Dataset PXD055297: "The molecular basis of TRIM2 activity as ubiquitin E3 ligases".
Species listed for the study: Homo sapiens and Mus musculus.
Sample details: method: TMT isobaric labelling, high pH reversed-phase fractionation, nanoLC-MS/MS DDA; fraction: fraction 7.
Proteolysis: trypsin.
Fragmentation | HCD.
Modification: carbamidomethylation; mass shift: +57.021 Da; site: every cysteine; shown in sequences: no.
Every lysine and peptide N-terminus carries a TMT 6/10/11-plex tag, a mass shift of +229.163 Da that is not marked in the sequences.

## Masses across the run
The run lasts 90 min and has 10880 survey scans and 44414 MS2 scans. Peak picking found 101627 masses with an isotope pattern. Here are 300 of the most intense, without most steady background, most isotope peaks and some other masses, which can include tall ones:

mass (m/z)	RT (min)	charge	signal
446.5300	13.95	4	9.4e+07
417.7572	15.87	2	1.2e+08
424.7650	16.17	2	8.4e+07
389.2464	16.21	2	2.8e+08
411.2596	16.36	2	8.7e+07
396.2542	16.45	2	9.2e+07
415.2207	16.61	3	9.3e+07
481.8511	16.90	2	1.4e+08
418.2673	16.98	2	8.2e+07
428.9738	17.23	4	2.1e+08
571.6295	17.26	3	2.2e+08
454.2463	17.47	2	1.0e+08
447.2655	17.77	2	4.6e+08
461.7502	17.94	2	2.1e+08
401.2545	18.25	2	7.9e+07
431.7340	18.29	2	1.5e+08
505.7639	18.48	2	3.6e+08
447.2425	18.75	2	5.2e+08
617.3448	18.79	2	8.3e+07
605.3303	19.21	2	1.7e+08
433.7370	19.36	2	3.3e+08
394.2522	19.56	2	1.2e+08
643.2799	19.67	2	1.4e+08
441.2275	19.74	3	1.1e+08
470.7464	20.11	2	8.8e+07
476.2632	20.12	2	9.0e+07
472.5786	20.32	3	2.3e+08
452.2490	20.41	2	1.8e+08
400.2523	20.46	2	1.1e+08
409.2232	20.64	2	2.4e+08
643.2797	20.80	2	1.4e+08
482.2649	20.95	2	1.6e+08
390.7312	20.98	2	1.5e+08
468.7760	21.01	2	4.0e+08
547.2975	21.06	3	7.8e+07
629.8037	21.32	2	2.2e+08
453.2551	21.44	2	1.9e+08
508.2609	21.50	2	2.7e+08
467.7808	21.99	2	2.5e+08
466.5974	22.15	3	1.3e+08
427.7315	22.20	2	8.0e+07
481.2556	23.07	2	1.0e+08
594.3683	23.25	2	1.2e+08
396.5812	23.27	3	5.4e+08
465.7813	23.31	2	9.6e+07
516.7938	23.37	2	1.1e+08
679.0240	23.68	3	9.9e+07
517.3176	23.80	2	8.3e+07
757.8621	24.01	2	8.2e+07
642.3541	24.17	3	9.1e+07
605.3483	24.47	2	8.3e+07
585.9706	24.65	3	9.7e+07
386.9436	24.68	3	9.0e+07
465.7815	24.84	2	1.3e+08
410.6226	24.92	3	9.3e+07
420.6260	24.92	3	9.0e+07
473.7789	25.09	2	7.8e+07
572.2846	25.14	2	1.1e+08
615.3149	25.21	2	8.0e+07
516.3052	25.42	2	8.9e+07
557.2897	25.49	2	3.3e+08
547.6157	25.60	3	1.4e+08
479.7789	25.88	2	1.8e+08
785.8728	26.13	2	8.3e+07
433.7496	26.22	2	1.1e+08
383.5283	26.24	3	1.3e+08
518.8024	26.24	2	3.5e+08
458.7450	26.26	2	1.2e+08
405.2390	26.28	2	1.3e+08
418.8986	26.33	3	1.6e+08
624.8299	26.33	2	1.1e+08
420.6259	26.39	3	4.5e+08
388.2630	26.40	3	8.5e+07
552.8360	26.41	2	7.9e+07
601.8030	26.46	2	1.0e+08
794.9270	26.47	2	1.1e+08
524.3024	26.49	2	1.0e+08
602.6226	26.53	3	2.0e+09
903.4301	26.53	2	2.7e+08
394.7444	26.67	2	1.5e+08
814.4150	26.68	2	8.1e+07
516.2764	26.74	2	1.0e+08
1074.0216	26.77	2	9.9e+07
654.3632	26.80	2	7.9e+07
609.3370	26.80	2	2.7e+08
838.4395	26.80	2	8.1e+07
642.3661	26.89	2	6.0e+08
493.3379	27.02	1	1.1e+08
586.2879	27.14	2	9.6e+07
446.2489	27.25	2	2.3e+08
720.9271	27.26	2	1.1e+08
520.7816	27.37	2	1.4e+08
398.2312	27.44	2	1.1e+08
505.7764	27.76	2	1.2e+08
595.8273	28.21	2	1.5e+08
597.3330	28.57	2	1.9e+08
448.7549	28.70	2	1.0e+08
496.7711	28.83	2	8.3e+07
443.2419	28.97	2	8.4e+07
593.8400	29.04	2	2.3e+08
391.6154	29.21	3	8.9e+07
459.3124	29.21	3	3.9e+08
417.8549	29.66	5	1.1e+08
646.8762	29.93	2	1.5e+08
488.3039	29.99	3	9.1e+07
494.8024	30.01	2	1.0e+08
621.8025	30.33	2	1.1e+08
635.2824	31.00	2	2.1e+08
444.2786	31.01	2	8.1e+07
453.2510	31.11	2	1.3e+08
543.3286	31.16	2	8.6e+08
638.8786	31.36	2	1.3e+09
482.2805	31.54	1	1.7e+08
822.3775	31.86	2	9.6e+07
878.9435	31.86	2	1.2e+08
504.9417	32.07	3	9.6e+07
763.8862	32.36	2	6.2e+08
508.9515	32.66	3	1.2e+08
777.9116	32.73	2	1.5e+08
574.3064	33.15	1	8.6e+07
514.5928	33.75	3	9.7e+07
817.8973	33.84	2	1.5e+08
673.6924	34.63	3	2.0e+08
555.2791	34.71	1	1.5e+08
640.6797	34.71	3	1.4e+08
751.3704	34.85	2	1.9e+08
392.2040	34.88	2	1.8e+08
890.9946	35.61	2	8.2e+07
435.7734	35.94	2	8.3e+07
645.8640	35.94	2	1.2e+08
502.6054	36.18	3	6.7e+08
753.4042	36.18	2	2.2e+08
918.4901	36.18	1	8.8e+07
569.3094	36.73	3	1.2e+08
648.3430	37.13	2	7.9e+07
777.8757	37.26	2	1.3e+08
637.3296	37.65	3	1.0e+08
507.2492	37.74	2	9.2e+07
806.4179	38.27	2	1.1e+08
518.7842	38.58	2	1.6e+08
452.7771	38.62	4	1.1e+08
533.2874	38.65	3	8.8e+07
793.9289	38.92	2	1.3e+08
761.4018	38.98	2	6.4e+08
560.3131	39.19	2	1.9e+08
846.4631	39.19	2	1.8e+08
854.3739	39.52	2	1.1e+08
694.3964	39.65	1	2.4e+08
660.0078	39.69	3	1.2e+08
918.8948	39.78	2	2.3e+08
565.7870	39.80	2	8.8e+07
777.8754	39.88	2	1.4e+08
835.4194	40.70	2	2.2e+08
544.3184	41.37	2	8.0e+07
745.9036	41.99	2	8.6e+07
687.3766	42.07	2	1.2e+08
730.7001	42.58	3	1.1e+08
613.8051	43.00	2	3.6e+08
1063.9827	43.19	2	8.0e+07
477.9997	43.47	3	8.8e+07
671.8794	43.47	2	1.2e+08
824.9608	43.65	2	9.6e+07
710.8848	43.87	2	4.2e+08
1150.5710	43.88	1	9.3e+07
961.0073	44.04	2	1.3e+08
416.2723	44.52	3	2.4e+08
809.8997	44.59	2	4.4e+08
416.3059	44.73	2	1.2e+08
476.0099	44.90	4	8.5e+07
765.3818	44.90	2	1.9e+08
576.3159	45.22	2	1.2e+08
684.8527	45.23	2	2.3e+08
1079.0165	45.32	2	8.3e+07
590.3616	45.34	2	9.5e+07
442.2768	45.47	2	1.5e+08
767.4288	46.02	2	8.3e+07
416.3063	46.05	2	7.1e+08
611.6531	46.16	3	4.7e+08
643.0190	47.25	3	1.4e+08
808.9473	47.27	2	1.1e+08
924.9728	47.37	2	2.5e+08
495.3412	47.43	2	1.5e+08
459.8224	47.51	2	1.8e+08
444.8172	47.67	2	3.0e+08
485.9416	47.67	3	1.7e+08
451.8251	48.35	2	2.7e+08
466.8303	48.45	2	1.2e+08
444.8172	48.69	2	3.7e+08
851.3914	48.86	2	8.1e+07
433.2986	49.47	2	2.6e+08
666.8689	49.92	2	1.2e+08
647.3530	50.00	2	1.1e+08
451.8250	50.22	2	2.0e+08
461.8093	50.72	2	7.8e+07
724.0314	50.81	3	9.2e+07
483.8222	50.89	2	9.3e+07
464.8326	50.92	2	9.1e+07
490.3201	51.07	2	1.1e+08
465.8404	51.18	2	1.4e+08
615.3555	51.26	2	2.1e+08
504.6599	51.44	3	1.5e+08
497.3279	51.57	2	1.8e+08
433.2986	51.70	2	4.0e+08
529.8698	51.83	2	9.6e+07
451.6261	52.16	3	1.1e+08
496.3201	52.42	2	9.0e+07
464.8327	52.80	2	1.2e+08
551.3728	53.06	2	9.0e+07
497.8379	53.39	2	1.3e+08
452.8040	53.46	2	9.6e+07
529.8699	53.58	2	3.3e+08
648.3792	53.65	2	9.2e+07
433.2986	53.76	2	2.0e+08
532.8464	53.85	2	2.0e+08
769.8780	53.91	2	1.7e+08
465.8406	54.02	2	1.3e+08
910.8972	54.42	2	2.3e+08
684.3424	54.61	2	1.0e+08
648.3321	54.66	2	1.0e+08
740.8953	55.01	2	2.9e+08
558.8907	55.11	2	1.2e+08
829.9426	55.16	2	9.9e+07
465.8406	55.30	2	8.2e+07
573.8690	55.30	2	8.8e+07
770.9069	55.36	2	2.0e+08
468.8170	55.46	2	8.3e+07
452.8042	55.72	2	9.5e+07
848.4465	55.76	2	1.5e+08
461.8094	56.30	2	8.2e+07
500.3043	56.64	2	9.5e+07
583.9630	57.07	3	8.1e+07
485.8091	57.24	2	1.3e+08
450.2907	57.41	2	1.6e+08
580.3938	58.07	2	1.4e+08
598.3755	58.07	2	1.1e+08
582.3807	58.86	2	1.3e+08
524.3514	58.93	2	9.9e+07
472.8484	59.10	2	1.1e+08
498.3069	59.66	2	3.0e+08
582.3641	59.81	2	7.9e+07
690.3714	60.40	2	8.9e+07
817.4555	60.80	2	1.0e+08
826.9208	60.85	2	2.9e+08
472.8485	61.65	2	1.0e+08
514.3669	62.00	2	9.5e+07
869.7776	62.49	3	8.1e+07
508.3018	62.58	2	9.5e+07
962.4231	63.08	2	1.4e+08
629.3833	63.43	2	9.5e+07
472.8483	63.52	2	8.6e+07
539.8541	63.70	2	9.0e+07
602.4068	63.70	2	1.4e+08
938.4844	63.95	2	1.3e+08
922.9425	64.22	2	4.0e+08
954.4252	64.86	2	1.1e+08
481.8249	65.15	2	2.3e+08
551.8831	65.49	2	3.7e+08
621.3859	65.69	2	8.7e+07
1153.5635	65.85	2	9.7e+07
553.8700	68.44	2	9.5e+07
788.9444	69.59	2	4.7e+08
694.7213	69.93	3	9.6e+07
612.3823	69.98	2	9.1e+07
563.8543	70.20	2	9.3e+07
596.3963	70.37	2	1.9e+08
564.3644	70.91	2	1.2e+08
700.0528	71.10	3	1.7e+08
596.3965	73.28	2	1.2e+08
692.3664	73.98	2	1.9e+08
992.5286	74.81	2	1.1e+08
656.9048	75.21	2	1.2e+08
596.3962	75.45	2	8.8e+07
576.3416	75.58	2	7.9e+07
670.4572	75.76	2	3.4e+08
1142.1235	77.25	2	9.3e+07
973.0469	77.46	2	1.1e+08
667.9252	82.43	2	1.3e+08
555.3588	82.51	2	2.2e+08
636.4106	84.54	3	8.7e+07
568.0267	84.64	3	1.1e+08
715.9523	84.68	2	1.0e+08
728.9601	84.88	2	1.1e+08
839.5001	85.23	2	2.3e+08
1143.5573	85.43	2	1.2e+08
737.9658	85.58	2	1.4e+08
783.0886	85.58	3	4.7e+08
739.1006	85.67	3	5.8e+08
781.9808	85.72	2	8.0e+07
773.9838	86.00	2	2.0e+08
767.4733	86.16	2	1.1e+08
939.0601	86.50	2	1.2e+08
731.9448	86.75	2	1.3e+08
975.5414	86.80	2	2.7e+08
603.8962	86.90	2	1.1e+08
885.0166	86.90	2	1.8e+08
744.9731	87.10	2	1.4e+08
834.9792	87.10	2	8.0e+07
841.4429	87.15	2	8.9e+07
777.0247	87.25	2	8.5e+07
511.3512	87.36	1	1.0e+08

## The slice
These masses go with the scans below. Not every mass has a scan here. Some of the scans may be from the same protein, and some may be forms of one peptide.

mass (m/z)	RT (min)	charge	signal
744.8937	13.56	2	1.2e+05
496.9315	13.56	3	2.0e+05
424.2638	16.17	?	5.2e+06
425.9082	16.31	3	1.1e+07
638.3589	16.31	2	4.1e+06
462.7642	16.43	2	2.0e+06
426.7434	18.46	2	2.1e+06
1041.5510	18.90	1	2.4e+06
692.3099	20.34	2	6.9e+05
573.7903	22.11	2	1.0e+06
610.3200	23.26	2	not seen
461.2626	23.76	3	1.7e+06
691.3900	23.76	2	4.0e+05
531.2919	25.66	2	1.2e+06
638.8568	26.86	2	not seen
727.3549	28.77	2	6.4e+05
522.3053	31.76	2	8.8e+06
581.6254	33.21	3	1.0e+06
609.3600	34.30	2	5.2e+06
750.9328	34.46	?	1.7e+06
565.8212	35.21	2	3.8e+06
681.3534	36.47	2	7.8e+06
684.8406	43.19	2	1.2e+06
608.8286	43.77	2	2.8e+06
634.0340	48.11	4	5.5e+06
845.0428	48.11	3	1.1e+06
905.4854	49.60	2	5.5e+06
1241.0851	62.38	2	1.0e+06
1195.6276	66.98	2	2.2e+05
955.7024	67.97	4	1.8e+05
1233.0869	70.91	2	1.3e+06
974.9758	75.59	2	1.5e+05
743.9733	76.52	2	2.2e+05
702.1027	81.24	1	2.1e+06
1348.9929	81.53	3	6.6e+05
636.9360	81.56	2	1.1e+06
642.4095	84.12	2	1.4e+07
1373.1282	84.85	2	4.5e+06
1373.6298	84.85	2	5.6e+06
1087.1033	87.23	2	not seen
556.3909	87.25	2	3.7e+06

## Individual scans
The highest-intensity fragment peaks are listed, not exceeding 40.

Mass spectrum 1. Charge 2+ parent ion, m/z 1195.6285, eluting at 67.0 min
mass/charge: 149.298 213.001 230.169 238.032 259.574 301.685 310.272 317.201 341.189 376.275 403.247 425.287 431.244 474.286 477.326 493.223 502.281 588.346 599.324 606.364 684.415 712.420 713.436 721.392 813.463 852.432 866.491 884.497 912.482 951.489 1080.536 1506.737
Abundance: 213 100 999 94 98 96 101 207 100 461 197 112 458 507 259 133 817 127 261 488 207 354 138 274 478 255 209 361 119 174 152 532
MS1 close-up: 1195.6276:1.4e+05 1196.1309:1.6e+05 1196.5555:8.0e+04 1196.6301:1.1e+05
Best hit: SNAPITAPTEVEVMDETK [0.99]
Labelled peaks: 376.28 y1+ +K | 477.33 y2+ +T | 606.36 y3+ +E | 721.39 y4+ +D | 852.43 y5+ +M | 951.49 y6+ +V | 1080.54 y7+ +E | 1506.74 y11+ | 317.20 b1+ +S | 431.24 b2+ +N | 502.28 b3+ +A | 599.32 b4+ +P | 712.42 b5+ +I | 813.46 b6+ +T | 884.50 b7+ +A | 588.35 y3-H2O+ | 866.49 b7-H2O+ | 403.25 a2+ | 474.29 a3+ | 230.17 tag ion

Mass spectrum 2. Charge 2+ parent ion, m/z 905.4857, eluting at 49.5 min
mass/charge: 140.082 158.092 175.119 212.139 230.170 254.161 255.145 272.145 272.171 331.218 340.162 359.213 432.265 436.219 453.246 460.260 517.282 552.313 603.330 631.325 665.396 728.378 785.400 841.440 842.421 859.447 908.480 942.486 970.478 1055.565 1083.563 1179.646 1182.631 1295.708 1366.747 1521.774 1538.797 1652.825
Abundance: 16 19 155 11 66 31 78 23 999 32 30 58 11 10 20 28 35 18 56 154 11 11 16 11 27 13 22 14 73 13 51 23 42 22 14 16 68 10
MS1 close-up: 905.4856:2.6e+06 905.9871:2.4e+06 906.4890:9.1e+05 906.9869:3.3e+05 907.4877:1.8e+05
Best hit: ETGNPGGQLVLAGDPR [0.99]
Labelled peaks: 175.12 y1+ +R | 272.17 y2+ +P | 1179.65 y12+ | 359.21 b1+ +E | 460.26 b2+ +T | 517.28 b3+ +G | 631.33 b4+ +N | 728.38 b5+ +P | 785.40 b6+ +G | 842.42 b7+ +G | 970.48 b8+ +Q | 1083.56 b9+ +L | 1182.63 b10+ +V | 1295.71 b11+ +L | 1366.75 b12+ +A | 1538.80 b14+ +GD | 158.09 y1-NH3+ | 254.16 y2-H2O+ | 255.15 y2-NH3+ | 1521.77 b14-NH3+ | 331.22 a1+ | 432.27 a2+ | 603.33 a4+ | 942.49 a8+ | 1055.57 a9+ | 340.16 int PGGQ | 453.25 int PGGQL | 552.31 int PGGQLV | 230.17 tag ion

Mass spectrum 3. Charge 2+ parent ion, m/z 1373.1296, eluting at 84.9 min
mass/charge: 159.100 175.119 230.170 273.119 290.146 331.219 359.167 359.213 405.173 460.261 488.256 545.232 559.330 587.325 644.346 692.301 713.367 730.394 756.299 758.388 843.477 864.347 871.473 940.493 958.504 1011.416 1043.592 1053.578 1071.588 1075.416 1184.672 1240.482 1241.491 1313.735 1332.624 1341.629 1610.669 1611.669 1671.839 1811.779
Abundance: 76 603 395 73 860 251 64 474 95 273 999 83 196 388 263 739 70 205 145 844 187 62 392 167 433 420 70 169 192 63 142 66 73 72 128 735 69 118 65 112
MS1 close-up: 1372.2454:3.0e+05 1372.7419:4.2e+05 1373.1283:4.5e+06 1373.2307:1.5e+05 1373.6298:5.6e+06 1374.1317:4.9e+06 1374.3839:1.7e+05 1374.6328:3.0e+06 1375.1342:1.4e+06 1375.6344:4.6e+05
Best hit: EEVGNISILQENDFGDFGM[Oxidation]DDR [0.99]
Labelled peaks: 175.12 y1+ +R | 290.15 y2+ +D | 405.17 y3+ +D | 756.30 y6+ +FGM[Oxidation] | 1075.42 y9+ +FGD | 359.21 b1+ +E | 488.26 b2+ +E | 587.33 b3+ +V | 644.35 b4+ +G | 758.39 b5+ +N | 871.47 b6+ +I | 958.50 b7+ +S | 1071.59 b8+ +I | 1184.67 b9+ +L | 273.12 y2-NH3+ | 545.23 y5-CH4SO+ | 692.30 y6-CH4SO+ | 864.35 y8-CH4SO+ | 1011.42 y9-CH4SO+ | 1240.48 y11-CH4SO+ | 1610.67 y14-CH4SO+ | 940.49 b7-H2O+ | 1053.58 b8-H2O+ | 331.22 a1+ | 460.26 a2+ | 559.33 a3+ | 730.39 a5+ | 843.48 a6+ | 1043.59 a8+ | 230.17 tag ion | 1241.49 y11-CH4SO+ 13C | 1611.67 y14-CH4SO+ 13C

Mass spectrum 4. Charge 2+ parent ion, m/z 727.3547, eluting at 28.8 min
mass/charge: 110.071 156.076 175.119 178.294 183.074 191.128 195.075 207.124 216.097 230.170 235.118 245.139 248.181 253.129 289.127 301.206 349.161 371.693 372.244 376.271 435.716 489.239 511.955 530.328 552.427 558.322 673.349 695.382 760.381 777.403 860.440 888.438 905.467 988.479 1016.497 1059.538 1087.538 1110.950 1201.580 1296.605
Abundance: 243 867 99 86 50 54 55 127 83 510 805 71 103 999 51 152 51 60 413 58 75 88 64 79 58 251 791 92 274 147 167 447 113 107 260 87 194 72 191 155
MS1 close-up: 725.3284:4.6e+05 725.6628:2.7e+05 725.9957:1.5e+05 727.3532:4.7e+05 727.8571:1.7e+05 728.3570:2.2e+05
Best hit: AAWDSQQANPH [0.99]
Labelled peaks: 156.08 y1+ +H | 253.13 y2+ +P | 301.21 b1+ +A | 372.24 b2+ +A | 558.32 b3+ +W | 673.35 b4+ +D | 760.38 b5+ +S | 888.44 b6+ +Q | 1016.50 b7+ +Q | 1087.54 b8+ +A | 1201.58 b9+ +N | 235.12 y2-H2O+ | 349.16 y3-H2O+ | 530.33 a3+ | 860.44 a6+ | 1059.54 a8+ | 216.10 int SQ | 110.07 Imm-H | 230.17 tag ion

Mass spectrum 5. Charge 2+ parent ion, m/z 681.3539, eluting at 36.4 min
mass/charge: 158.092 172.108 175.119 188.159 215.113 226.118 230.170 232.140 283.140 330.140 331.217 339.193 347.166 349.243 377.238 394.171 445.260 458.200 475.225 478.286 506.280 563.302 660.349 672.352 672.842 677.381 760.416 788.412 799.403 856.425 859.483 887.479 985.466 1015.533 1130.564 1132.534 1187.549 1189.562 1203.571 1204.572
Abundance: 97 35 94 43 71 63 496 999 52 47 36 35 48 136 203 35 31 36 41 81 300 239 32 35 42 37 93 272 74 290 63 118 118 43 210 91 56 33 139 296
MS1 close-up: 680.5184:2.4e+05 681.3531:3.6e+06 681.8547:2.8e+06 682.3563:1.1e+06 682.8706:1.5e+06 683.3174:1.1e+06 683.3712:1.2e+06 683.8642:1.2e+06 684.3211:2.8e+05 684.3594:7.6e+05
Best hit: FEGPQVQDGR [0.99]
Labelled peaks: 175.12 y1+ +R | 232.14 y2+ +G | 347.17 y3+ +D | 475.23 y4+ +Q | 799.40 y7+ +PQV | 856.43 y8+ +G | 985.47 y9+ +E | 377.24 b1+ +F | 506.28 b2+ +E | 563.30 b3+ +G | 660.35 b4+ +P | 788.41 b5+ +Q | 887.48 b6+ +V | 1015.53 b7+ +Q | 1130.56 b8+ +D | 158.09 y1-NH3+ | 215.11 y2-NH3+ | 330.14 y3-NH3+ | 458.20 y4-NH3+ | 349.24 a1+ | 478.29 a2+ | 760.42 a5+ | 859.48 a6+ | 672.35 precursor-H2O++ | 672.84 precursor-NH3++ | 226.12 int PQ | 283.14 int GPQ | 230.17 tag ion

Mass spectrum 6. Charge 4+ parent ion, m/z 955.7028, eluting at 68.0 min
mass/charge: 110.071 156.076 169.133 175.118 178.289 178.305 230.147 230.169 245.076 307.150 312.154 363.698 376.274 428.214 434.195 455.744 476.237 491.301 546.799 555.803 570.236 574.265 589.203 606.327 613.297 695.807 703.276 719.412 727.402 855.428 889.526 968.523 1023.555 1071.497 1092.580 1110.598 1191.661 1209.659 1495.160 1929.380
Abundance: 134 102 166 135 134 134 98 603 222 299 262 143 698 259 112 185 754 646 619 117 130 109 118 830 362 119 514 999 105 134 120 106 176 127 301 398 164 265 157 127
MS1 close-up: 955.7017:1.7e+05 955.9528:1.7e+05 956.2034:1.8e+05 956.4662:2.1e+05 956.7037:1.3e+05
Best hit: MN[Deamidated]HLEYEDQYKDDNFGEGNDGGILDDK [0.85]; else none of these [0.15]
Labelled peaks: 376.27 y1+ +K | 491.30 y2+ +D | 606.33 y3+ +D | 719.41 y4+ +L | 889.53 y6+ +GI | 476.24 b2+ +MN[Deamidated] | 613.30 b3+ +H | 307.15 b3++ | 363.70 b4++ +L | 855.43 b5+ +E | 428.21 b5++ | 574.27 b7++ +YE | 695.81 b9++ +DQ | 245.08 int ED | 110.07 Imm-H | 230.17 tag ion

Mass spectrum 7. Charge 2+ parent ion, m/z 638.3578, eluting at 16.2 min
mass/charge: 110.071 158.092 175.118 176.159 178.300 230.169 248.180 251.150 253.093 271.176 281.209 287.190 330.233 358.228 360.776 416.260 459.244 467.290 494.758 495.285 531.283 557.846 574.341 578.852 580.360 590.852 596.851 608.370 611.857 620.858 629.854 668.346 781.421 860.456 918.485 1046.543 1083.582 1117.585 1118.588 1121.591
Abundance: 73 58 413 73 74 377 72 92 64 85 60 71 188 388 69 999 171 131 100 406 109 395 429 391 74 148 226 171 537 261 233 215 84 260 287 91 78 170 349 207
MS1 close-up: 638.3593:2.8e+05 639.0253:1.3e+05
Best hit: QHIHDGALR [0.99]
Labelled peaks: 175.12 y1+ +R | 416.26 y4+ +GAL | 531.28 y5+ +D | 668.35 y6+ +H | 781.42 y7+ +I | 918.49 y8+ +H | 358.23 b1+ +Q | 495.29 b2+ +H | 608.37 b3+ +I | 860.46 b5+ +HD | 459.24 b6++ +G | 494.76 b7++ +A | 158.09 y1-NH3+ | 271.18 y2-NH3+ | 1083.58 b8-H2O+ | 330.23 a1+ | 467.29 a2+ | 251.15 int HI | 253.09 int HD | 110.07 Imm-H | 230.17 tag ion

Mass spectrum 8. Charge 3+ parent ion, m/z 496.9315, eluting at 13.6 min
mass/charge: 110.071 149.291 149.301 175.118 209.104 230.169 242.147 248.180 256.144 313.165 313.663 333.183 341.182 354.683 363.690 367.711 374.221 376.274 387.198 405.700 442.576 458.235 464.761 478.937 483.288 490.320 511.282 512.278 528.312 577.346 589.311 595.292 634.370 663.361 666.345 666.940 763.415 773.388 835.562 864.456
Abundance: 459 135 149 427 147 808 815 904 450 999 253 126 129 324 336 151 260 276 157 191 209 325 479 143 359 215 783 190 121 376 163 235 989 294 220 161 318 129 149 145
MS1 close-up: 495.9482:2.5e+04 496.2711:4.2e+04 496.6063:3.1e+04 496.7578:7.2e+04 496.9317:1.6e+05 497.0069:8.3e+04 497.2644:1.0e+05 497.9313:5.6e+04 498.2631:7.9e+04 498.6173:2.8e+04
Best hit: GSHNTEGSNK [0.99]
Labelled peaks: 376.27 y1+ +K | 490.32 y2+ +N | 577.35 y3+ +S | 634.37 y4+ +G | 763.42 y5+ +E | 864.46 y6+ +T | 374.22 b2+ +GS | 511.28 b3+ +H | 256.14 b3++ | 313.17 b4++ +N | 363.69 b5++ +T | 354.68 b5-H2O++ | 483.29 a3+ | 110.07 Imm-H | 230.17 tag ion

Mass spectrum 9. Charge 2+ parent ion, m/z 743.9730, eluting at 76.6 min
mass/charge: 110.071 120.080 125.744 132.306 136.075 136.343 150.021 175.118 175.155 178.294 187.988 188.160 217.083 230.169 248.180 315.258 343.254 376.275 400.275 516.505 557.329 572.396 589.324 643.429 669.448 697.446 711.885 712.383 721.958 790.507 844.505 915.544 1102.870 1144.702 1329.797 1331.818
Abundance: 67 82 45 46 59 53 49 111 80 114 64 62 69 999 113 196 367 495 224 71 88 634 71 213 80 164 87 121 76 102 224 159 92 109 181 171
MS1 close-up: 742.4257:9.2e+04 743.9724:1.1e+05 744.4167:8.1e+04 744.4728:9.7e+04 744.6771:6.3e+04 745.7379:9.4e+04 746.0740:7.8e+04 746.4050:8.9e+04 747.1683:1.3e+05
Best hit: LGPTVFAPVK [0.99]
Labelled peaks: 376.28 y1+ +K | 572.40 y3+ +PV | 643.43 y4+ +A | 790.51 y5+ +F | 1144.70 y9+ | 343.25 b1+ +L | 400.28 b2+ +G | 697.45 b5+ +PTV | 844.51 b6+ +F | 915.54 b7+ +A | 315.26 a1+ | 669.45 a5+ | 120.08 Imm-F | 230.17 tag ion

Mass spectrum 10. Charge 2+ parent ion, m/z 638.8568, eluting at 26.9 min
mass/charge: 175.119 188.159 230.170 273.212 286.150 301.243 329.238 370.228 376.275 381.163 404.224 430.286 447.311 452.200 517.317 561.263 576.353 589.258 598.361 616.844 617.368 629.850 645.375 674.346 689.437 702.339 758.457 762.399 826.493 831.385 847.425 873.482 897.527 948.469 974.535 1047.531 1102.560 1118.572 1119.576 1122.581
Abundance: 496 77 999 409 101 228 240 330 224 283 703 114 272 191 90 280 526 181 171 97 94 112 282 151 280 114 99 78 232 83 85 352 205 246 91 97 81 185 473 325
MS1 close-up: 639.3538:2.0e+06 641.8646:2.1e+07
Best hit: VTSQIDTQR [0.99]
Labelled peaks: 175.12 y1+ +R | 404.22 y3+ +TQ | 847.43 y7+ | 948.47 y8+ +T | 329.24 b1+ +V | 430.29 b2+ +T | 517.32 b3+ +S | 645.38 b4+ +Q | 758.46 b5+ +I | 873.48 b6+ +D | 974.54 b7+ +T | 286.15 y2-NH3+ | 301.24 a1+ | 629.85 precursor-H2O++ | 230.17 tag ion

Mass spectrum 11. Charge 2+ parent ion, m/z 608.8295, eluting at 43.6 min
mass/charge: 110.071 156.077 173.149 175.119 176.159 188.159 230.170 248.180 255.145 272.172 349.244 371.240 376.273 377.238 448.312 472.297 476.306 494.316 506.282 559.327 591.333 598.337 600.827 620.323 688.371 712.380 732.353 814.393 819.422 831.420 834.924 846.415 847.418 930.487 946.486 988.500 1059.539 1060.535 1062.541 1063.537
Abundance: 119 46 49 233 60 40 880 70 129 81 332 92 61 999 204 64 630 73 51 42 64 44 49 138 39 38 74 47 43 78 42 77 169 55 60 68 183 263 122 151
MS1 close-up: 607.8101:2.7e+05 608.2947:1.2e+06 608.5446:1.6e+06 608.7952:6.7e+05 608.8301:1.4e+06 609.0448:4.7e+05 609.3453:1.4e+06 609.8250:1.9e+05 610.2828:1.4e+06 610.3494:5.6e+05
Best hit: FENPEVPR [0.99]
Labelled peaks: 175.12 y1+ +R | 272.17 y2+ +P | 371.24 y3+ +V | 377.24 b1+ +F | 506.28 b2+ +E | 620.32 b3+ +N | 846.42 b5+ +PE | 255.15 y2-NH3+ | 349.24 a1+ | 230.17 tag ion

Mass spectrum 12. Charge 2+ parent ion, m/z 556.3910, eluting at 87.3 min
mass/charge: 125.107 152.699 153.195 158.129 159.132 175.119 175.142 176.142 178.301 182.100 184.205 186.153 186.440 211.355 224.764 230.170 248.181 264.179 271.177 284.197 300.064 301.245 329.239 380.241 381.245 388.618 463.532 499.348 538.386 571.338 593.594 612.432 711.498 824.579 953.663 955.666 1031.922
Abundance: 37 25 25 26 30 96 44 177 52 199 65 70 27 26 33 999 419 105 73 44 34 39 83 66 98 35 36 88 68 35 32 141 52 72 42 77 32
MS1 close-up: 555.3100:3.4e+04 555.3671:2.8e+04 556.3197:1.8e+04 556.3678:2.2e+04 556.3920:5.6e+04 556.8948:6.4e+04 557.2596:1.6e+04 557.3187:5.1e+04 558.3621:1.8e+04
Best hit: VLGLVLLR [0.85]; else none of these [0.15]
Labelled peaks: 175.12 y1+ +R | 329.24 b1+ +V | 499.35 b3+ +LG | 612.43 b4+ +L | 711.50 b5+ +V | 824.58 b6+ +L | 271.18 y2-NH3+ | 301.25 a1+ | 230.17 tag ion

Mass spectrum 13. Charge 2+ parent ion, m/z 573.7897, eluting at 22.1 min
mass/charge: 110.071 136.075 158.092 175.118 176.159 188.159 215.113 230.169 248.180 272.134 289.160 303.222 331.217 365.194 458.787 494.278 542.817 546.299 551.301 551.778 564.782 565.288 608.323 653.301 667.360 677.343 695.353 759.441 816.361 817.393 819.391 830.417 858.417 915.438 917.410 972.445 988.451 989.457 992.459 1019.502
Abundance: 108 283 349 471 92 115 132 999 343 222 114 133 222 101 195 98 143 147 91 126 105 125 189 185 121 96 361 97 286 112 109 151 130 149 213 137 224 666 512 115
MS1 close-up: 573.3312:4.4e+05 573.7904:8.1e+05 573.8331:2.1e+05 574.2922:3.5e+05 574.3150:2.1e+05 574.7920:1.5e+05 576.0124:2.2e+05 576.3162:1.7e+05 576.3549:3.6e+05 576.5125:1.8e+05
Best hit: TYGGSYGGR [0.99]
Labelled peaks: 175.12 y1+ +R | 289.16 y3+ +GG | 653.30 y7+ | 816.36 y8+ +Y | 331.22 b1+ +T | 494.28 b2+ +Y | 551.30 b3+ +G | 608.32 b4+ +G | 695.35 b5+ +S | 858.42 b6+ +Y | 915.44 b7+ +G | 158.09 y1-NH3+ | 215.11 y2-NH3+ | 272.13 y3-NH3+ | 677.34 b5-H2O+ | 303.22 a1+ | 667.36 a5+ | 830.42 a6+ | 564.78 precursor-H2O++ | 136.08 Imm-Y | 230.17 tag ion | 565.29 precursor-H2O++ 13C

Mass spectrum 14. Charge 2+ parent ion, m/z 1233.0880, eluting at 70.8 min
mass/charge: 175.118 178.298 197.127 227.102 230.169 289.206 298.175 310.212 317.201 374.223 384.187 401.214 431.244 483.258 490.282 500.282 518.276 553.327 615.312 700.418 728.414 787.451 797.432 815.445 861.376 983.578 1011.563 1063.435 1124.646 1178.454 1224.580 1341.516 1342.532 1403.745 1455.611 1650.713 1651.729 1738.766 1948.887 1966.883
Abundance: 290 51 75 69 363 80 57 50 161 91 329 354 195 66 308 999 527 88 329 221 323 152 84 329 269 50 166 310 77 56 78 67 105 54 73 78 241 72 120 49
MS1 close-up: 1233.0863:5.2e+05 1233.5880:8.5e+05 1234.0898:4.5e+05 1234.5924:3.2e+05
Best hit: SGGSPLSPVIYDSDMDDVPER [0.99]
Labelled peaks: 175.12 y1+ +R | 401.21 y3+ +PE | 500.28 y4+ +V | 615.31 y5+ +D | 861.38 y7+ +MD | 1063.44 y9+ +SD | 1178.45 y10+ +D | 1341.52 y11+ +Y | 1650.71 y14+ +PVI | 317.20 b1+ +S | 374.22 b2+ +G | 431.24 b3+ +G | 518.28 b4+ +S | 728.41 b6+ +PL | 815.45 b7+ +S | 1011.56 b9+ +PV | 1124.65 b10+ +I | 384.19 y3-NH3+ | 483.26 y4-NH3+ | 797.43 b7-H2O+ | 289.21 a1+ | 490.28 a4+ | 700.42 a6+ | 787.45 a7+ | 1224.58 precursor-NH3++ | 197.13 int PV | 227.10 int PE | 298.18 int SPL | 310.21 int PVI | 230.17 tag ion

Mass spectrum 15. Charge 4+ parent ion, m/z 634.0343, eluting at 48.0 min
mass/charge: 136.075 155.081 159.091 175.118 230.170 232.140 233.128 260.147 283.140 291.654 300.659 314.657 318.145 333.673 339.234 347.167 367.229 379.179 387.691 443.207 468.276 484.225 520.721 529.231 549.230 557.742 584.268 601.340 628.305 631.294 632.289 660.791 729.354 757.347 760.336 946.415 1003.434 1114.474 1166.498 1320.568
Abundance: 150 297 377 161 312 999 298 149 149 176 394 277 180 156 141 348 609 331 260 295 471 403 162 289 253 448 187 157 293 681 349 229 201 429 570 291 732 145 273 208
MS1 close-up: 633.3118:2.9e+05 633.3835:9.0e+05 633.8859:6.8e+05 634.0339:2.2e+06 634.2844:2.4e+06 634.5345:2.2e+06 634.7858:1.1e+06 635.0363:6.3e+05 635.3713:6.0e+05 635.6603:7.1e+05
Best hit: HTCEQGDGVGPYGWEFHDGR [0.99]
Labelled peaks: 175.12 y1+ +R | 232.14 y2+ +G | 347.17 y3+ +D | 484.23 y4+ +H | 631.29 y5+ +F | 760.34 y6+ +E | 946.42 y7+ +W | 1003.43 y8+ +G | 1166.50 y9+ +Y | 1320.57 y11+ +GP | 660.79 y11++ | 367.23 b1+ +H | 468.28 b2+ +T | 628.31 b3+ +C | 314.66 b3++ | 757.35 b4+ +E | 379.18 b4++ | 443.21 b5++ +Q | 529.23 b7++ +GD | 1114.47 b8+ +G | 557.74 b8++ | 520.72 b7-NH3++ | 549.23 b8-NH3++ | 339.23 a1+ | 729.35 a4+ | 155.08 int GP | 318.15 int GPY | 136.08 Imm-Y | 159.09 Imm-W | 230.17 tag ion

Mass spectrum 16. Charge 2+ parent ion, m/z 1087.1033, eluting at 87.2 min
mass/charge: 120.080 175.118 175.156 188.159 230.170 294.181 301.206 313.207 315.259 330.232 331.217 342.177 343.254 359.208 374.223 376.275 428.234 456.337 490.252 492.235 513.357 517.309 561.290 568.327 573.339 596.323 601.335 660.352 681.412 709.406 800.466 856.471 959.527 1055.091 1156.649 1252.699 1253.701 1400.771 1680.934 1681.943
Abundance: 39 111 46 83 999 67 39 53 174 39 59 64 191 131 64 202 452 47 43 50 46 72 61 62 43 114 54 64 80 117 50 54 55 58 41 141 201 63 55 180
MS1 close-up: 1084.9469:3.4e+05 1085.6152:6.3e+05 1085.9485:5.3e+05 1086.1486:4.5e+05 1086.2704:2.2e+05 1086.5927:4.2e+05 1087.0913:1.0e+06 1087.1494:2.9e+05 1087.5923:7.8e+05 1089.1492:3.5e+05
Best hit: M[Oxidation]DPALFPPVPLFSGVPSR isolated at M+1 [0.60]; else none of these [0.40]
Labelled peaks: 175.12 y1+ +R | 359.21 y3+ +PS | 959.53 y9+ | 1252.70 y12+ +PPV | 1680.93 y16+ | 492.24 b2+ +M[Oxidation]D | 342.18 y3-NH3+ | 428.23 b2-CH4SO+ | 596.32 b4-CH4SO+ | 709.41 b5-CH4SO+ | 856.47 b6-CH4SO+ | 561.29 a3+ | 120.08 Imm-F | 230.17 tag ion | 1253.70 y12+ 13C | 1681.94 y16+ 13C

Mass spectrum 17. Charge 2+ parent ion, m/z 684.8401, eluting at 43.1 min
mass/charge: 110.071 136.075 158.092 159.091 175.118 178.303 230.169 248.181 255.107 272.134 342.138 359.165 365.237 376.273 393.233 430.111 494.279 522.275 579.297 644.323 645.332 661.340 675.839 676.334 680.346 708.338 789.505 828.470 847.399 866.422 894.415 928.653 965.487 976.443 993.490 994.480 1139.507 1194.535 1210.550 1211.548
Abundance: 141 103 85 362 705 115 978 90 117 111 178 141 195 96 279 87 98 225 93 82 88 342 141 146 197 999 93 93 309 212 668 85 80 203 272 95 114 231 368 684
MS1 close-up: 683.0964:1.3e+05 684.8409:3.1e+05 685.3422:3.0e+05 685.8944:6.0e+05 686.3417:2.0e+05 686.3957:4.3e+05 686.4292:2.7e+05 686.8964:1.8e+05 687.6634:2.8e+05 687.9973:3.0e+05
Best hit: YEGEWVSNR [0.99]
Labelled peaks: 175.12 y1+ +R | 661.34 y5+ | 847.40 y7+ +GE | 976.44 y8+ +E | 393.23 b1+ +Y | 522.28 b2+ +E | 579.30 b3+ +G | 708.34 b4+ +E | 894.42 b5+ +W | 993.49 b6+ +V | 158.09 y1-NH3+ | 272.13 y2-NH3+ | 359.17 y3-NH3+ | 365.24 a1+ | 494.28 a2+ | 680.35 a4+ | 866.42 a5+ | 965.49 a6+ | 675.84 precursor-H2O++ | 676.33 precursor-NH3++ | 136.08 Imm-Y | 159.09 Imm-W | 230.17 tag ion

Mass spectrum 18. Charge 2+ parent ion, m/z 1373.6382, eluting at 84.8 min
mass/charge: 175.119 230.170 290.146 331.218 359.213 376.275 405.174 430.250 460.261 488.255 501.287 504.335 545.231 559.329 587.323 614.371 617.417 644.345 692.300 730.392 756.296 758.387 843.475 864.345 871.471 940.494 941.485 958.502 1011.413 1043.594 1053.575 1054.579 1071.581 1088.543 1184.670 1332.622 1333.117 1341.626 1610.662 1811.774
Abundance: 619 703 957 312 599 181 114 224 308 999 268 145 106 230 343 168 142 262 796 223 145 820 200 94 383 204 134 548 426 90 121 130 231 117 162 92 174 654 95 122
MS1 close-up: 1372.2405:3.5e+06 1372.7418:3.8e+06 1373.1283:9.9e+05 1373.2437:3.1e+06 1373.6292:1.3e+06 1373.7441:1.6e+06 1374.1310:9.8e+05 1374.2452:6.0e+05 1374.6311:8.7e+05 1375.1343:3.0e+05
Best hit: EEVGNISILQENDFGDFGM[Oxidation]DDR isolated at M+1 [0.90]
Labelled peaks: 175.12 y1+ +R | 290.15 y2+ +D | 405.17 y3+ +D | 756.30 y6+ +FGM[Oxidation] | 359.21 b1+ +E | 488.26 b2+ +E | 587.32 b3+ +V | 644.35 b4+ +G | 758.39 b5+ +N | 871.47 b6+ +I | 958.50 b7+ +S | 1071.58 b8+ +I | 1184.67 b9+ +L | 545.23 y5-CH4SO+ | 692.30 y6-CH4SO+ | 864.35 y8-CH4SO+ | 1011.41 y9-CH4SO+ | 1610.66 y14-CH4SO+ | 940.49 b7-H2O+ | 941.49 b7-NH3+ | 1053.58 b8-H2O+ | 331.22 a1+ | 460.26 a2+ | 559.33 a3+ | 730.39 a5+ | 843.48 a6+ | 1043.59 a8+ | 230.17 tag ion | 1054.58 b8-H2O+ 13C

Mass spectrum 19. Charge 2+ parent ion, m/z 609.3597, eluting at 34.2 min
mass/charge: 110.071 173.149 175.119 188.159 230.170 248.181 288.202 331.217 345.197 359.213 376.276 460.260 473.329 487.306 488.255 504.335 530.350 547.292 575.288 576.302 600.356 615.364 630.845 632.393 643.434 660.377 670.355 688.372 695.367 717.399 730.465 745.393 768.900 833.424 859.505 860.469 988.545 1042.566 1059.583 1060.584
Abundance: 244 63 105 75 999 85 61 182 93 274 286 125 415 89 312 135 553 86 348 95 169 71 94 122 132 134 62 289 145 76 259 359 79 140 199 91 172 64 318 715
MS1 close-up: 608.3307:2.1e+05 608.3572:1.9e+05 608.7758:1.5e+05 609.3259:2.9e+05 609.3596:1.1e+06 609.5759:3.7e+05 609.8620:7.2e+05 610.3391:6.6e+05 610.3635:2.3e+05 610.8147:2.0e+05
Best hit: EESLGPK [0.99]
Labelled peaks: 376.28 y1+ +K | 473.33 y2+ +P | 530.35 y3+ +G | 643.43 y4+ +L | 730.47 y5+ +S | 859.51 y6+ +E | 359.21 b1+ +E | 488.26 b2+ +E | 575.29 b3+ +S | 688.37 b4+ +L | 745.39 b5+ +G | 670.36 b4-H2O+ | 331.22 a1+ | 460.26 a2+ | 547.29 a3+ | 660.38 a4+ | 717.40 a5+ | 600.36 precursor-H2O++ | 230.17 tag ion

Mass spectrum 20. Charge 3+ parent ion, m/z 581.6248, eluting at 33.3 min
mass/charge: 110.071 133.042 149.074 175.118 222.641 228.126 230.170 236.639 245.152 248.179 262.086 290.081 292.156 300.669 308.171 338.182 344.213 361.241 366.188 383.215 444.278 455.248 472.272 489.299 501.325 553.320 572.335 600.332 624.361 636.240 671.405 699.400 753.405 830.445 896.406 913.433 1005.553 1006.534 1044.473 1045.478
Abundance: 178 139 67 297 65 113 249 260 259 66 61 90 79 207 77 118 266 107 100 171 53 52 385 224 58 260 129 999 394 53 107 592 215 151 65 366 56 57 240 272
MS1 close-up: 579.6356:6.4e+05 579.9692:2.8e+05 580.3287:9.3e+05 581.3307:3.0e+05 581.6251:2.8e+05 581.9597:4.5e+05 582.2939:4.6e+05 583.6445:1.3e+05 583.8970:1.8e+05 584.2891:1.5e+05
Best hit: NQQVMCEAGLHAR [0.99]
Labelled peaks: 175.12 y1+ +R | 383.22 y3+ +HA | 553.32 y5+ +GL | 624.36 y6+ +A | 753.41 y7+ +E | 913.43 y8+ +C | 1044.47 y9+ +M | 344.21 b1+ +N | 472.27 b2+ +Q | 600.33 b3+ +Q | 699.40 b4+ +V | 830.45 b5+ +M | 366.19 y3-NH3+ | 896.41 y8-NH3+ | 455.25 b2-NH3+ | 444.28 a2+ | 572.34 a3+ | 671.41 a4+ | 262.09 int CE-CO | 290.08 int CE | 308.17 int GLH | 110.07 Imm-H | 133.04 Imm-C(cam) | 230.17 tag ion | 1045.48 y9+ 13C

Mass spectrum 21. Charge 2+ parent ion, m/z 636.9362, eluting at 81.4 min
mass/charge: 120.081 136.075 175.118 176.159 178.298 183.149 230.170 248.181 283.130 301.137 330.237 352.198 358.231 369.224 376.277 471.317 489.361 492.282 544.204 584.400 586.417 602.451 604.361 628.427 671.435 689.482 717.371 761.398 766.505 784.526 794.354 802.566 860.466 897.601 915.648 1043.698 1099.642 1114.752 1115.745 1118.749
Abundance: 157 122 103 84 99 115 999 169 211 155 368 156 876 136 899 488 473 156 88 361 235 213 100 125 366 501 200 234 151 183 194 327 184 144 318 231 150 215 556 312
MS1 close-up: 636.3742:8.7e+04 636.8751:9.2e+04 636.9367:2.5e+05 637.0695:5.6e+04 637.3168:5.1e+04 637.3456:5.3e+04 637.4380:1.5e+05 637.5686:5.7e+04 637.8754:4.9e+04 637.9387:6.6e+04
Best hit: QLLSIIK [0.70]; else QILSILK [0.15]; else QLLSLLK [0.15]
I/L variants: identical fragment masses.
Labelled peaks under the best match: 376.28 y1+ +K | 489.36 y2+ +I | 602.45 y3+ +I | 689.48 y4+ +S | 802.57 y5+ +L | 915.65 y6+ +L | 358.23 b1+ +Q | 471.32 b2+ +L | 584.40 b3+ +L | 671.44 b4+ +S | 784.53 b5+ +I | 897.60 b6+ +I | 766.51 b5-H2O+ | 330.24 a1+ | 628.43 precursor-NH3++ | 230.17 tag ion

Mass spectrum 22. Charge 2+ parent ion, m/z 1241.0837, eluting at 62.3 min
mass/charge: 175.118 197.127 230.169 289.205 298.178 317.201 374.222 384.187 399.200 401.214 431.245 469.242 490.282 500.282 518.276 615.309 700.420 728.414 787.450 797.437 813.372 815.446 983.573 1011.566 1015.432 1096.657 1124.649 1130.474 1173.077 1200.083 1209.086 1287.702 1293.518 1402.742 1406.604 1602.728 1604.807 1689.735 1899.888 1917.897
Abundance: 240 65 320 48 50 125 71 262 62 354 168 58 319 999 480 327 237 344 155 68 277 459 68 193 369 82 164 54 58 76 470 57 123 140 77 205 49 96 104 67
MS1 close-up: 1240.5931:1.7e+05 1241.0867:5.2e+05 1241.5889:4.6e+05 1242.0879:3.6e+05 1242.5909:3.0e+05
Compared with scan 14, the neutral mass is about 15.99 Da heavier. The peaks in common include that scan's b6+, b7+, b9+, b10+, y1+, y3+, y4+ and y5+.
Best hit: SGGSPLSPVIYDSDM[Oxidation]DDVPER [0.99]
Labelled peaks: 175.12 y1+ +R | 401.21 y3+ +PE | 500.28 y4+ +V | 615.31 y5+ +D | 317.20 b1+ +S | 374.22 b2+ +G | 431.25 b3+ +G | 518.28 b4+ +S | 728.41 b6+ +PL | 815.45 b7+ +S | 1011.57 b9+ +PV | 1124.65 b10+ +I | 1287.70 b11+ +Y | 1402.74 b12+ +D | 1604.81 b14+ +SD | 384.19 y3-NH3+ | 813.37 y7-CH4SO+ | 1015.43 y9-CH4SO+ | 1293.52 y11-CH4SO+ | 1406.60 y12-CH4SO+ | 1602.73 y14-CH4SO+ | 1899.89 y17-CH4SO+ | 797.44 b7-H2O+ | 1917.90 b17-CH4SO+ | 289.21 a1+ | 490.28 a4+ | 700.42 a6+ | 787.45 a7+ | 983.57 a9+ | 1096.66 a10+ | 1209.09 precursor-CH4SO++ | 197.13 int PV | 298.18 int SPL | 230.17 tag ion

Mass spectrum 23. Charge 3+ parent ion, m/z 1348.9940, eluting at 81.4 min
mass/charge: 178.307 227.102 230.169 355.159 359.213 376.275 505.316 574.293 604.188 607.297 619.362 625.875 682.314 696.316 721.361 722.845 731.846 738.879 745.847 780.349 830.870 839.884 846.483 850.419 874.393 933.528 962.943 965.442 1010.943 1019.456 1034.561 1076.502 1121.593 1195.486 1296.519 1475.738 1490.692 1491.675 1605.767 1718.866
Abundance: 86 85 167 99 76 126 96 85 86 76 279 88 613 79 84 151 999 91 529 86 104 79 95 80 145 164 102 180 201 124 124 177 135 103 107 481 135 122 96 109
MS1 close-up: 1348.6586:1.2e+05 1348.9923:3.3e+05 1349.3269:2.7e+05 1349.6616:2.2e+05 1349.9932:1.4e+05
Best hit: EGSAFEDDDM[Oxidation]LVSTSASNLLLEPEQSTSNLNEK [0.90]
Labelled peaks: 376.28 y1+ +K | 505.32 y2+ +E | 619.36 y3+ +N | 846.48 y5+ +NL | 933.53 y6+ +S | 1034.56 y7+ +T | 1121.59 y8+ +S | 1475.74 y11+ +PEQ | 359.21 b1+ +E | 574.29 b4+ +GSA | 721.36 b5+ +F | 850.42 b6+ +E | 965.44 b7+ +D | 1195.49 b9+ +DD | 355.16 int PEQ | 230.17 tag ion

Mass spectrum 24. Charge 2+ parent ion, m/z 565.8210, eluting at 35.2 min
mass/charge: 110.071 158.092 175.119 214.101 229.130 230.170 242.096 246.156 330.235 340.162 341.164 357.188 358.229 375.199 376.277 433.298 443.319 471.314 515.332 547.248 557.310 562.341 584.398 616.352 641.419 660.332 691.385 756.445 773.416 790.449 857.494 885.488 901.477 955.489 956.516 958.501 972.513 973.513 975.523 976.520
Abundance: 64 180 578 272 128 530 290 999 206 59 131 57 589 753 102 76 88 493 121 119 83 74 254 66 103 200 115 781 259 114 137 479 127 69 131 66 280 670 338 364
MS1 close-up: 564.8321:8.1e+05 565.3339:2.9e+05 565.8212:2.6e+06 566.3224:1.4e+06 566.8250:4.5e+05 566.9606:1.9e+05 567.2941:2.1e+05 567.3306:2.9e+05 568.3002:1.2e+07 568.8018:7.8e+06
Best hit: QILGDEAR [0.99]
Labelled peaks: 175.12 y1+ +R | 246.16 y2+ +A | 375.20 y3+ +E | 547.25 y5+ +GD | 660.33 y6+ +L | 773.42 y7+ +I | 358.23 b1+ +Q | 471.31 b2+ +I | 584.40 b3+ +L | 641.42 b4+ +G | 756.45 b5+ +D | 885.49 b6+ +E | 158.09 y1-NH3+ | 229.13 y2-NH3+ | 357.19 y3-H2O+ | 330.24 a1+ | 443.32 a2+ | 857.49 a6+ | 557.31 precursor-NH3++ | 230.17 tag ion

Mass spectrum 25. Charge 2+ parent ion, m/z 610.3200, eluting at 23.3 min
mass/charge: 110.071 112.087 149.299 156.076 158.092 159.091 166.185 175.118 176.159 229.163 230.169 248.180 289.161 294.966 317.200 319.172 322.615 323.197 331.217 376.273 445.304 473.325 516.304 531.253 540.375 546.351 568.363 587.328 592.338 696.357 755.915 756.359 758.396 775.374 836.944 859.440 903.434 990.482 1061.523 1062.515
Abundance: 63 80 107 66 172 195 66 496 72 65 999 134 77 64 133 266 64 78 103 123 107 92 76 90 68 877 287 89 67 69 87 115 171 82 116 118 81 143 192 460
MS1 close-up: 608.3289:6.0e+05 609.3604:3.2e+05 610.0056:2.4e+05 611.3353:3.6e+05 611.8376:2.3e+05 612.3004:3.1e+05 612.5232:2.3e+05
Best hit: unassigned

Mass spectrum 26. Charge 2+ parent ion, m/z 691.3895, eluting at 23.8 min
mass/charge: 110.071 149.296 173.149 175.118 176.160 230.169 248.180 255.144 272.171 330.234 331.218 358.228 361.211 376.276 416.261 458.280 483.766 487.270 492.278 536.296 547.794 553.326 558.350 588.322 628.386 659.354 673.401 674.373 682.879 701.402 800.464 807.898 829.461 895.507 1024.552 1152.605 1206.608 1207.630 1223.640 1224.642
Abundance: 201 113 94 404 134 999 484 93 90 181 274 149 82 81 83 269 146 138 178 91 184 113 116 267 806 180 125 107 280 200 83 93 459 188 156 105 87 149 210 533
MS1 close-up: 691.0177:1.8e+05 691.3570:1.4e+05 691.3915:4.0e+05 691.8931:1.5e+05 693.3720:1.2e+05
Best hit: QETIQHQLR [0.99]
Labelled peaks: 175.12 y1+ +R | 416.26 y3+ +QL | 895.51 y7+ | 1024.55 y8+ +E | 358.23 b1+ +Q | 487.27 b2+ +E | 588.32 b3+ +T | 701.40 b4+ +I | 829.46 b5+ +Q | 483.77 b6++ +H | 547.79 b7++ +Q | 536.30 y4-NH3+ | 330.23 a1+ | 682.88 precursor-NH3++ | 110.07 Imm-H | 230.17 tag ion

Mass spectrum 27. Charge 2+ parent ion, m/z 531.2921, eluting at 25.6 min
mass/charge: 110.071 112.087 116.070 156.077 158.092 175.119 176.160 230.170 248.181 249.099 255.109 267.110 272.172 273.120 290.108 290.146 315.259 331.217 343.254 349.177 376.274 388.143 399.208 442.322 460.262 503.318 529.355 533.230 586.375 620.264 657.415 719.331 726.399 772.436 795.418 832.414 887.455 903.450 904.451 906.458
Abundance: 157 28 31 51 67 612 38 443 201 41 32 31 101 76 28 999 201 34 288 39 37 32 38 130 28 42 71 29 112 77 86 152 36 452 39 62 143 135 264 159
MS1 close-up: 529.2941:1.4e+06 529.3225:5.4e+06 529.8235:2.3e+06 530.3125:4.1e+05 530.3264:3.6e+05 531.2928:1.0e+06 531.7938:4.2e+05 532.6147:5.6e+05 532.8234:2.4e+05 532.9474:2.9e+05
Best hit: IVSGADDR [0.99]
Labelled peaks: 175.12 y1+ +R | 290.15 y2+ +D | 533.23 y5+ +GAD | 620.26 y6+ +S | 719.33 y7+ +V | 343.25 b1+ +I | 442.32 b2+ +V | 529.36 b3+ +S | 586.38 b4+ +G | 657.42 b5+ +A | 772.44 b6+ +D | 158.09 y1-NH3+ | 273.12 y2-NH3+ | 388.14 y3-NH3+ | 315.26 a1+ | 112.09 Imm-R-NH3 | 230.17 tag ion

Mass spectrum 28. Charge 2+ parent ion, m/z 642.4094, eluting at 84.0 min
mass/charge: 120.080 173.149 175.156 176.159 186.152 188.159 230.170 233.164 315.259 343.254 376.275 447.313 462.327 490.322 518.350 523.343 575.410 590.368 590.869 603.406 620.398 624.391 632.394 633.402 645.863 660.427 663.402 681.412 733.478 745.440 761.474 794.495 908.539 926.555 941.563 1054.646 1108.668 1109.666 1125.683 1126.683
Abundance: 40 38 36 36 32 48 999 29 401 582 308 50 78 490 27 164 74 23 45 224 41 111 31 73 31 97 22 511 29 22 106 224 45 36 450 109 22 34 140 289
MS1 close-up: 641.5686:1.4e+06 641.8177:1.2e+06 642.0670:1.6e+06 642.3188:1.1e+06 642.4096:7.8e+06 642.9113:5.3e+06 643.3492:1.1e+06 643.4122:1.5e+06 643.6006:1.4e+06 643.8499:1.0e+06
Best hit: IFIGTFK [0.99]
Labelled peaks: 376.28 y1+ +K | 523.34 y2+ +F | 624.39 y3+ +T | 681.41 y4+ +G | 794.50 y5+ +I | 941.56 y6+ +F | 343.25 b1+ +I | 490.32 b2+ +F | 603.41 b3+ +I | 660.43 b4+ +G | 761.47 b5+ +T | 908.54 b6+ +F | 663.40 y4-H2O+ | 315.26 a1+ | 462.33 a2+ | 575.41 a3+ | 733.48 a5+ | 633.40 precursor-H2O++ | 120.08 Imm-F | 230.17 tag ion

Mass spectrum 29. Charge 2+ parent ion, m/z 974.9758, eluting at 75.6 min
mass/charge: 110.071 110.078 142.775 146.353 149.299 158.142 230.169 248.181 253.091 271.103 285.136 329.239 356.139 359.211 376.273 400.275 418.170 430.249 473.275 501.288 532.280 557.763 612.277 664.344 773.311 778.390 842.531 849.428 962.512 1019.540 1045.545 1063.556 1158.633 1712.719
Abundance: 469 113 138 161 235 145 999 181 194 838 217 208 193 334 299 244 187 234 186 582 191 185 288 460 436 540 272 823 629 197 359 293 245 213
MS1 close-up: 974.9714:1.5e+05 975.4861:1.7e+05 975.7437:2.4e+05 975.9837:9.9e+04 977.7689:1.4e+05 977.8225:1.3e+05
Best hit: EAAYNAITLPEEFHD [0.99]
Labelled peaks: 271.10 y2+ +HD | 418.17 y3+ +F | 773.31 y6+ +PEE | 359.21 b1+ +E | 430.25 b2+ +A | 501.29 b3+ +A | 664.34 b4+ +Y | 778.39 b5+ +N | 849.43 b6+ +A | 962.51 b7+ +I | 1063.56 b8+ +T | 253.09 y2-H2O+ | 1045.55 b8-H2O+ | 1158.63 b9-H2O+ | 285.14 int FH | 110.07 Imm-H | 230.17 tag ion

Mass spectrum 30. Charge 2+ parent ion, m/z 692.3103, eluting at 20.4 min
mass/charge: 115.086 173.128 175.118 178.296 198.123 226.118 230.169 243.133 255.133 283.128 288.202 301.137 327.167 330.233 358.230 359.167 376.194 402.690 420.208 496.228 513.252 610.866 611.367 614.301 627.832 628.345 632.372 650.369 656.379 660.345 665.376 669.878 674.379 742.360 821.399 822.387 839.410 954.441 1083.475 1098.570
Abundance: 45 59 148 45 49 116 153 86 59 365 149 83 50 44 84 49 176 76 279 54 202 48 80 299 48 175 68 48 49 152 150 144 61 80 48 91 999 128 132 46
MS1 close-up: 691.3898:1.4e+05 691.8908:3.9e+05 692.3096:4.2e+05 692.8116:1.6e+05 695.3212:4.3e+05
Best hit: no reliable match

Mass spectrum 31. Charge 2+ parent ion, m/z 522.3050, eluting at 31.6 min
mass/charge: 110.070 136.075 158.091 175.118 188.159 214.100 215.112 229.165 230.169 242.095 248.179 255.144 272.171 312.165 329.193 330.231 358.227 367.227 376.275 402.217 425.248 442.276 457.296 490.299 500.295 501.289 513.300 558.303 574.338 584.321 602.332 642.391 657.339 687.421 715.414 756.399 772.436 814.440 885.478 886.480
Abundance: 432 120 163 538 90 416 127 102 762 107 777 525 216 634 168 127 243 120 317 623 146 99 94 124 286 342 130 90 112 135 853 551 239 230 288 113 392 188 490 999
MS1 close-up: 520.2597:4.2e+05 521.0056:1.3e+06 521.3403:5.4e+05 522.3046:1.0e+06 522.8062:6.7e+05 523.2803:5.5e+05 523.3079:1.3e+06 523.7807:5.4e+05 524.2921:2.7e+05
Best hit: GDVTIGPR [0.99]
Labelled peaks: 175.12 y1+ +R | 272.17 y2+ +P | 329.19 y3+ +G | 442.28 y4+ +I | 642.39 y6+ +VT | 402.22 b2+ +GD | 501.29 b3+ +V | 602.33 b4+ +T | 715.41 b5+ +I | 772.44 b6+ +G | 158.09 y1-NH3+ | 255.14 y2-NH3+ | 312.17 y3-NH3+ | 425.25 y4-NH3+ | 584.32 b4-H2O+ | 574.34 a4+ | 687.42 a5+ | 513.30 precursor-H2O++ | 230.17 tag ion

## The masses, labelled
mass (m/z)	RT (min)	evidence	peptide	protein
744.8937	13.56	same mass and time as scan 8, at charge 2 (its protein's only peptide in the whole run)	GSHNTEGSNK	Znf445 (rests on one peptide)
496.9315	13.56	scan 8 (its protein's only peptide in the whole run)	GSHNTEGSNK	Znf445 (rests on one peptide)
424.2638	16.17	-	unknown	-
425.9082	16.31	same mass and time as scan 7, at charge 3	QHIHDGALR	Mogs
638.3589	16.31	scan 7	QHIHDGALR	Mogs
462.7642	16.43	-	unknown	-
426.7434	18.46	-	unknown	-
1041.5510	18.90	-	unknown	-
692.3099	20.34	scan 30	unknown	-
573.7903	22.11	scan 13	TYGGSYGGR	Fxr2
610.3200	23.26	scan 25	unknown	-
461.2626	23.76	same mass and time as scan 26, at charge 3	QETIQHQLR	Ift81
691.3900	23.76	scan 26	QETIQHQLR	Ift81
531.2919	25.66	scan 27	IVSGADDR	Copa
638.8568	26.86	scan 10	VTSQIDTQR	Alyref
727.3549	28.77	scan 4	AAWDSQQANPH	CSNK1G3
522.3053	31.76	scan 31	GDVTIGPR	Dctn6
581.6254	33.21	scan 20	NQQVMCEAGLHAR	Wdfy3
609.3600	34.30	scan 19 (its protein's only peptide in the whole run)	EESLGPK	Exosc7 (rests on one peptide)
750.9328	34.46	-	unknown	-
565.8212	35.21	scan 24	QILGDEAR	Mogs
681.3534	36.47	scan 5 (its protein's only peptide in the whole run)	FEGPQVQDGR	B3gat3 (rests on one peptide)
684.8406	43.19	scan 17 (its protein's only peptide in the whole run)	YEGEWVSNR	Jph3 (rests on one peptide)
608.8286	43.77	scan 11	FENPEVPR	Rad21
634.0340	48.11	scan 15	HTCEQGDGVGPYGWEFHDGR	Mogs
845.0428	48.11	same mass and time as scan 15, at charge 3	HTCEQGDGVGPYGWEFHDGR	Mogs
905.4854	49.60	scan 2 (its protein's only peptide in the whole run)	ETGNPGGQLVLAGDPR	Mov10 (rests on one peptide)
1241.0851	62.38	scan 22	SGGSPLSPVIYDSDM[Oxidation]DDVPER	Sez6l2
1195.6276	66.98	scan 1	SNAPITAPTEVEVMDETK	CSNK1G3
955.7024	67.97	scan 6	MN[Deamidated]HLEYEDQYKDDNFGEGNDGGILDDK	Rad21
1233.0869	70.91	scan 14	SGGSPLSPVIYDSDMDDVPER	Sez6l2
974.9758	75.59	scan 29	EAAYNAITLPEEFHD	Rad21
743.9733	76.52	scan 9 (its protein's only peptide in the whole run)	LGPTVFAPVK	Plekha8 (or a close relative) (rests on one peptide)
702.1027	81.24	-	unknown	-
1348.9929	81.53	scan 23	EGSAFEDDDM[Oxidation]LVSTSASNLLLEPEQSTSNLNEK	Rad21
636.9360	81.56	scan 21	QLLSIIK (I or L uncertain)	Nol11 (or a close relative)
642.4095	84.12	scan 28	IFIGTFK	Snrpb (or a close relative)
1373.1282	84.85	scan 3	EEVGNISILQENDFGDFGM[Oxidation]DDR	Rad21
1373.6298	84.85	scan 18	EEVGNISILQENDFGDFGM[Oxidation]DDR isolated at M+1	Rad21
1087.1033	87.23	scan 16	M[Oxidation]DPALFPPVPLFSGVPSR isolated at M+1 (uncertain)	Mogs, if the peptide is right
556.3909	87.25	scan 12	VLGLVLLR	Snrpb (or a close relative)

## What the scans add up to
- Scans 1 and 4: 2 peptides of Casein kinase I isoform gamma-3 (CSNK1G3, Q9Y6M4, Homo sapiens). These scans cover residues 368-378 and 413-430 of its 447 residues.
- Scans 3, 6, 11, 18, 23 and 29: 5 peptides of Double-strand-break repair protein rad21 homolog (Rad21, Q61550). These scans cover residues 102-116, 147-168, 173-232 and 420-427 of its 635 residues.
- Scans 7, 15 and 24: 3 peptides of Mannosyl-oligosaccharide glucosidase (Mogs, Q80UM7). These scans cover residues 134-153, 158-166 and 485-492 of its 834 residues. Scan 16 may belong here too.
- Scans 12 and 28: 2 peptides of Small nuclear ribonucleoprotein-associated protein B (Snrpb, P27048). These scans cover residues 26-32 and 66-73 of its 231 residues. Each could also come from a close relative.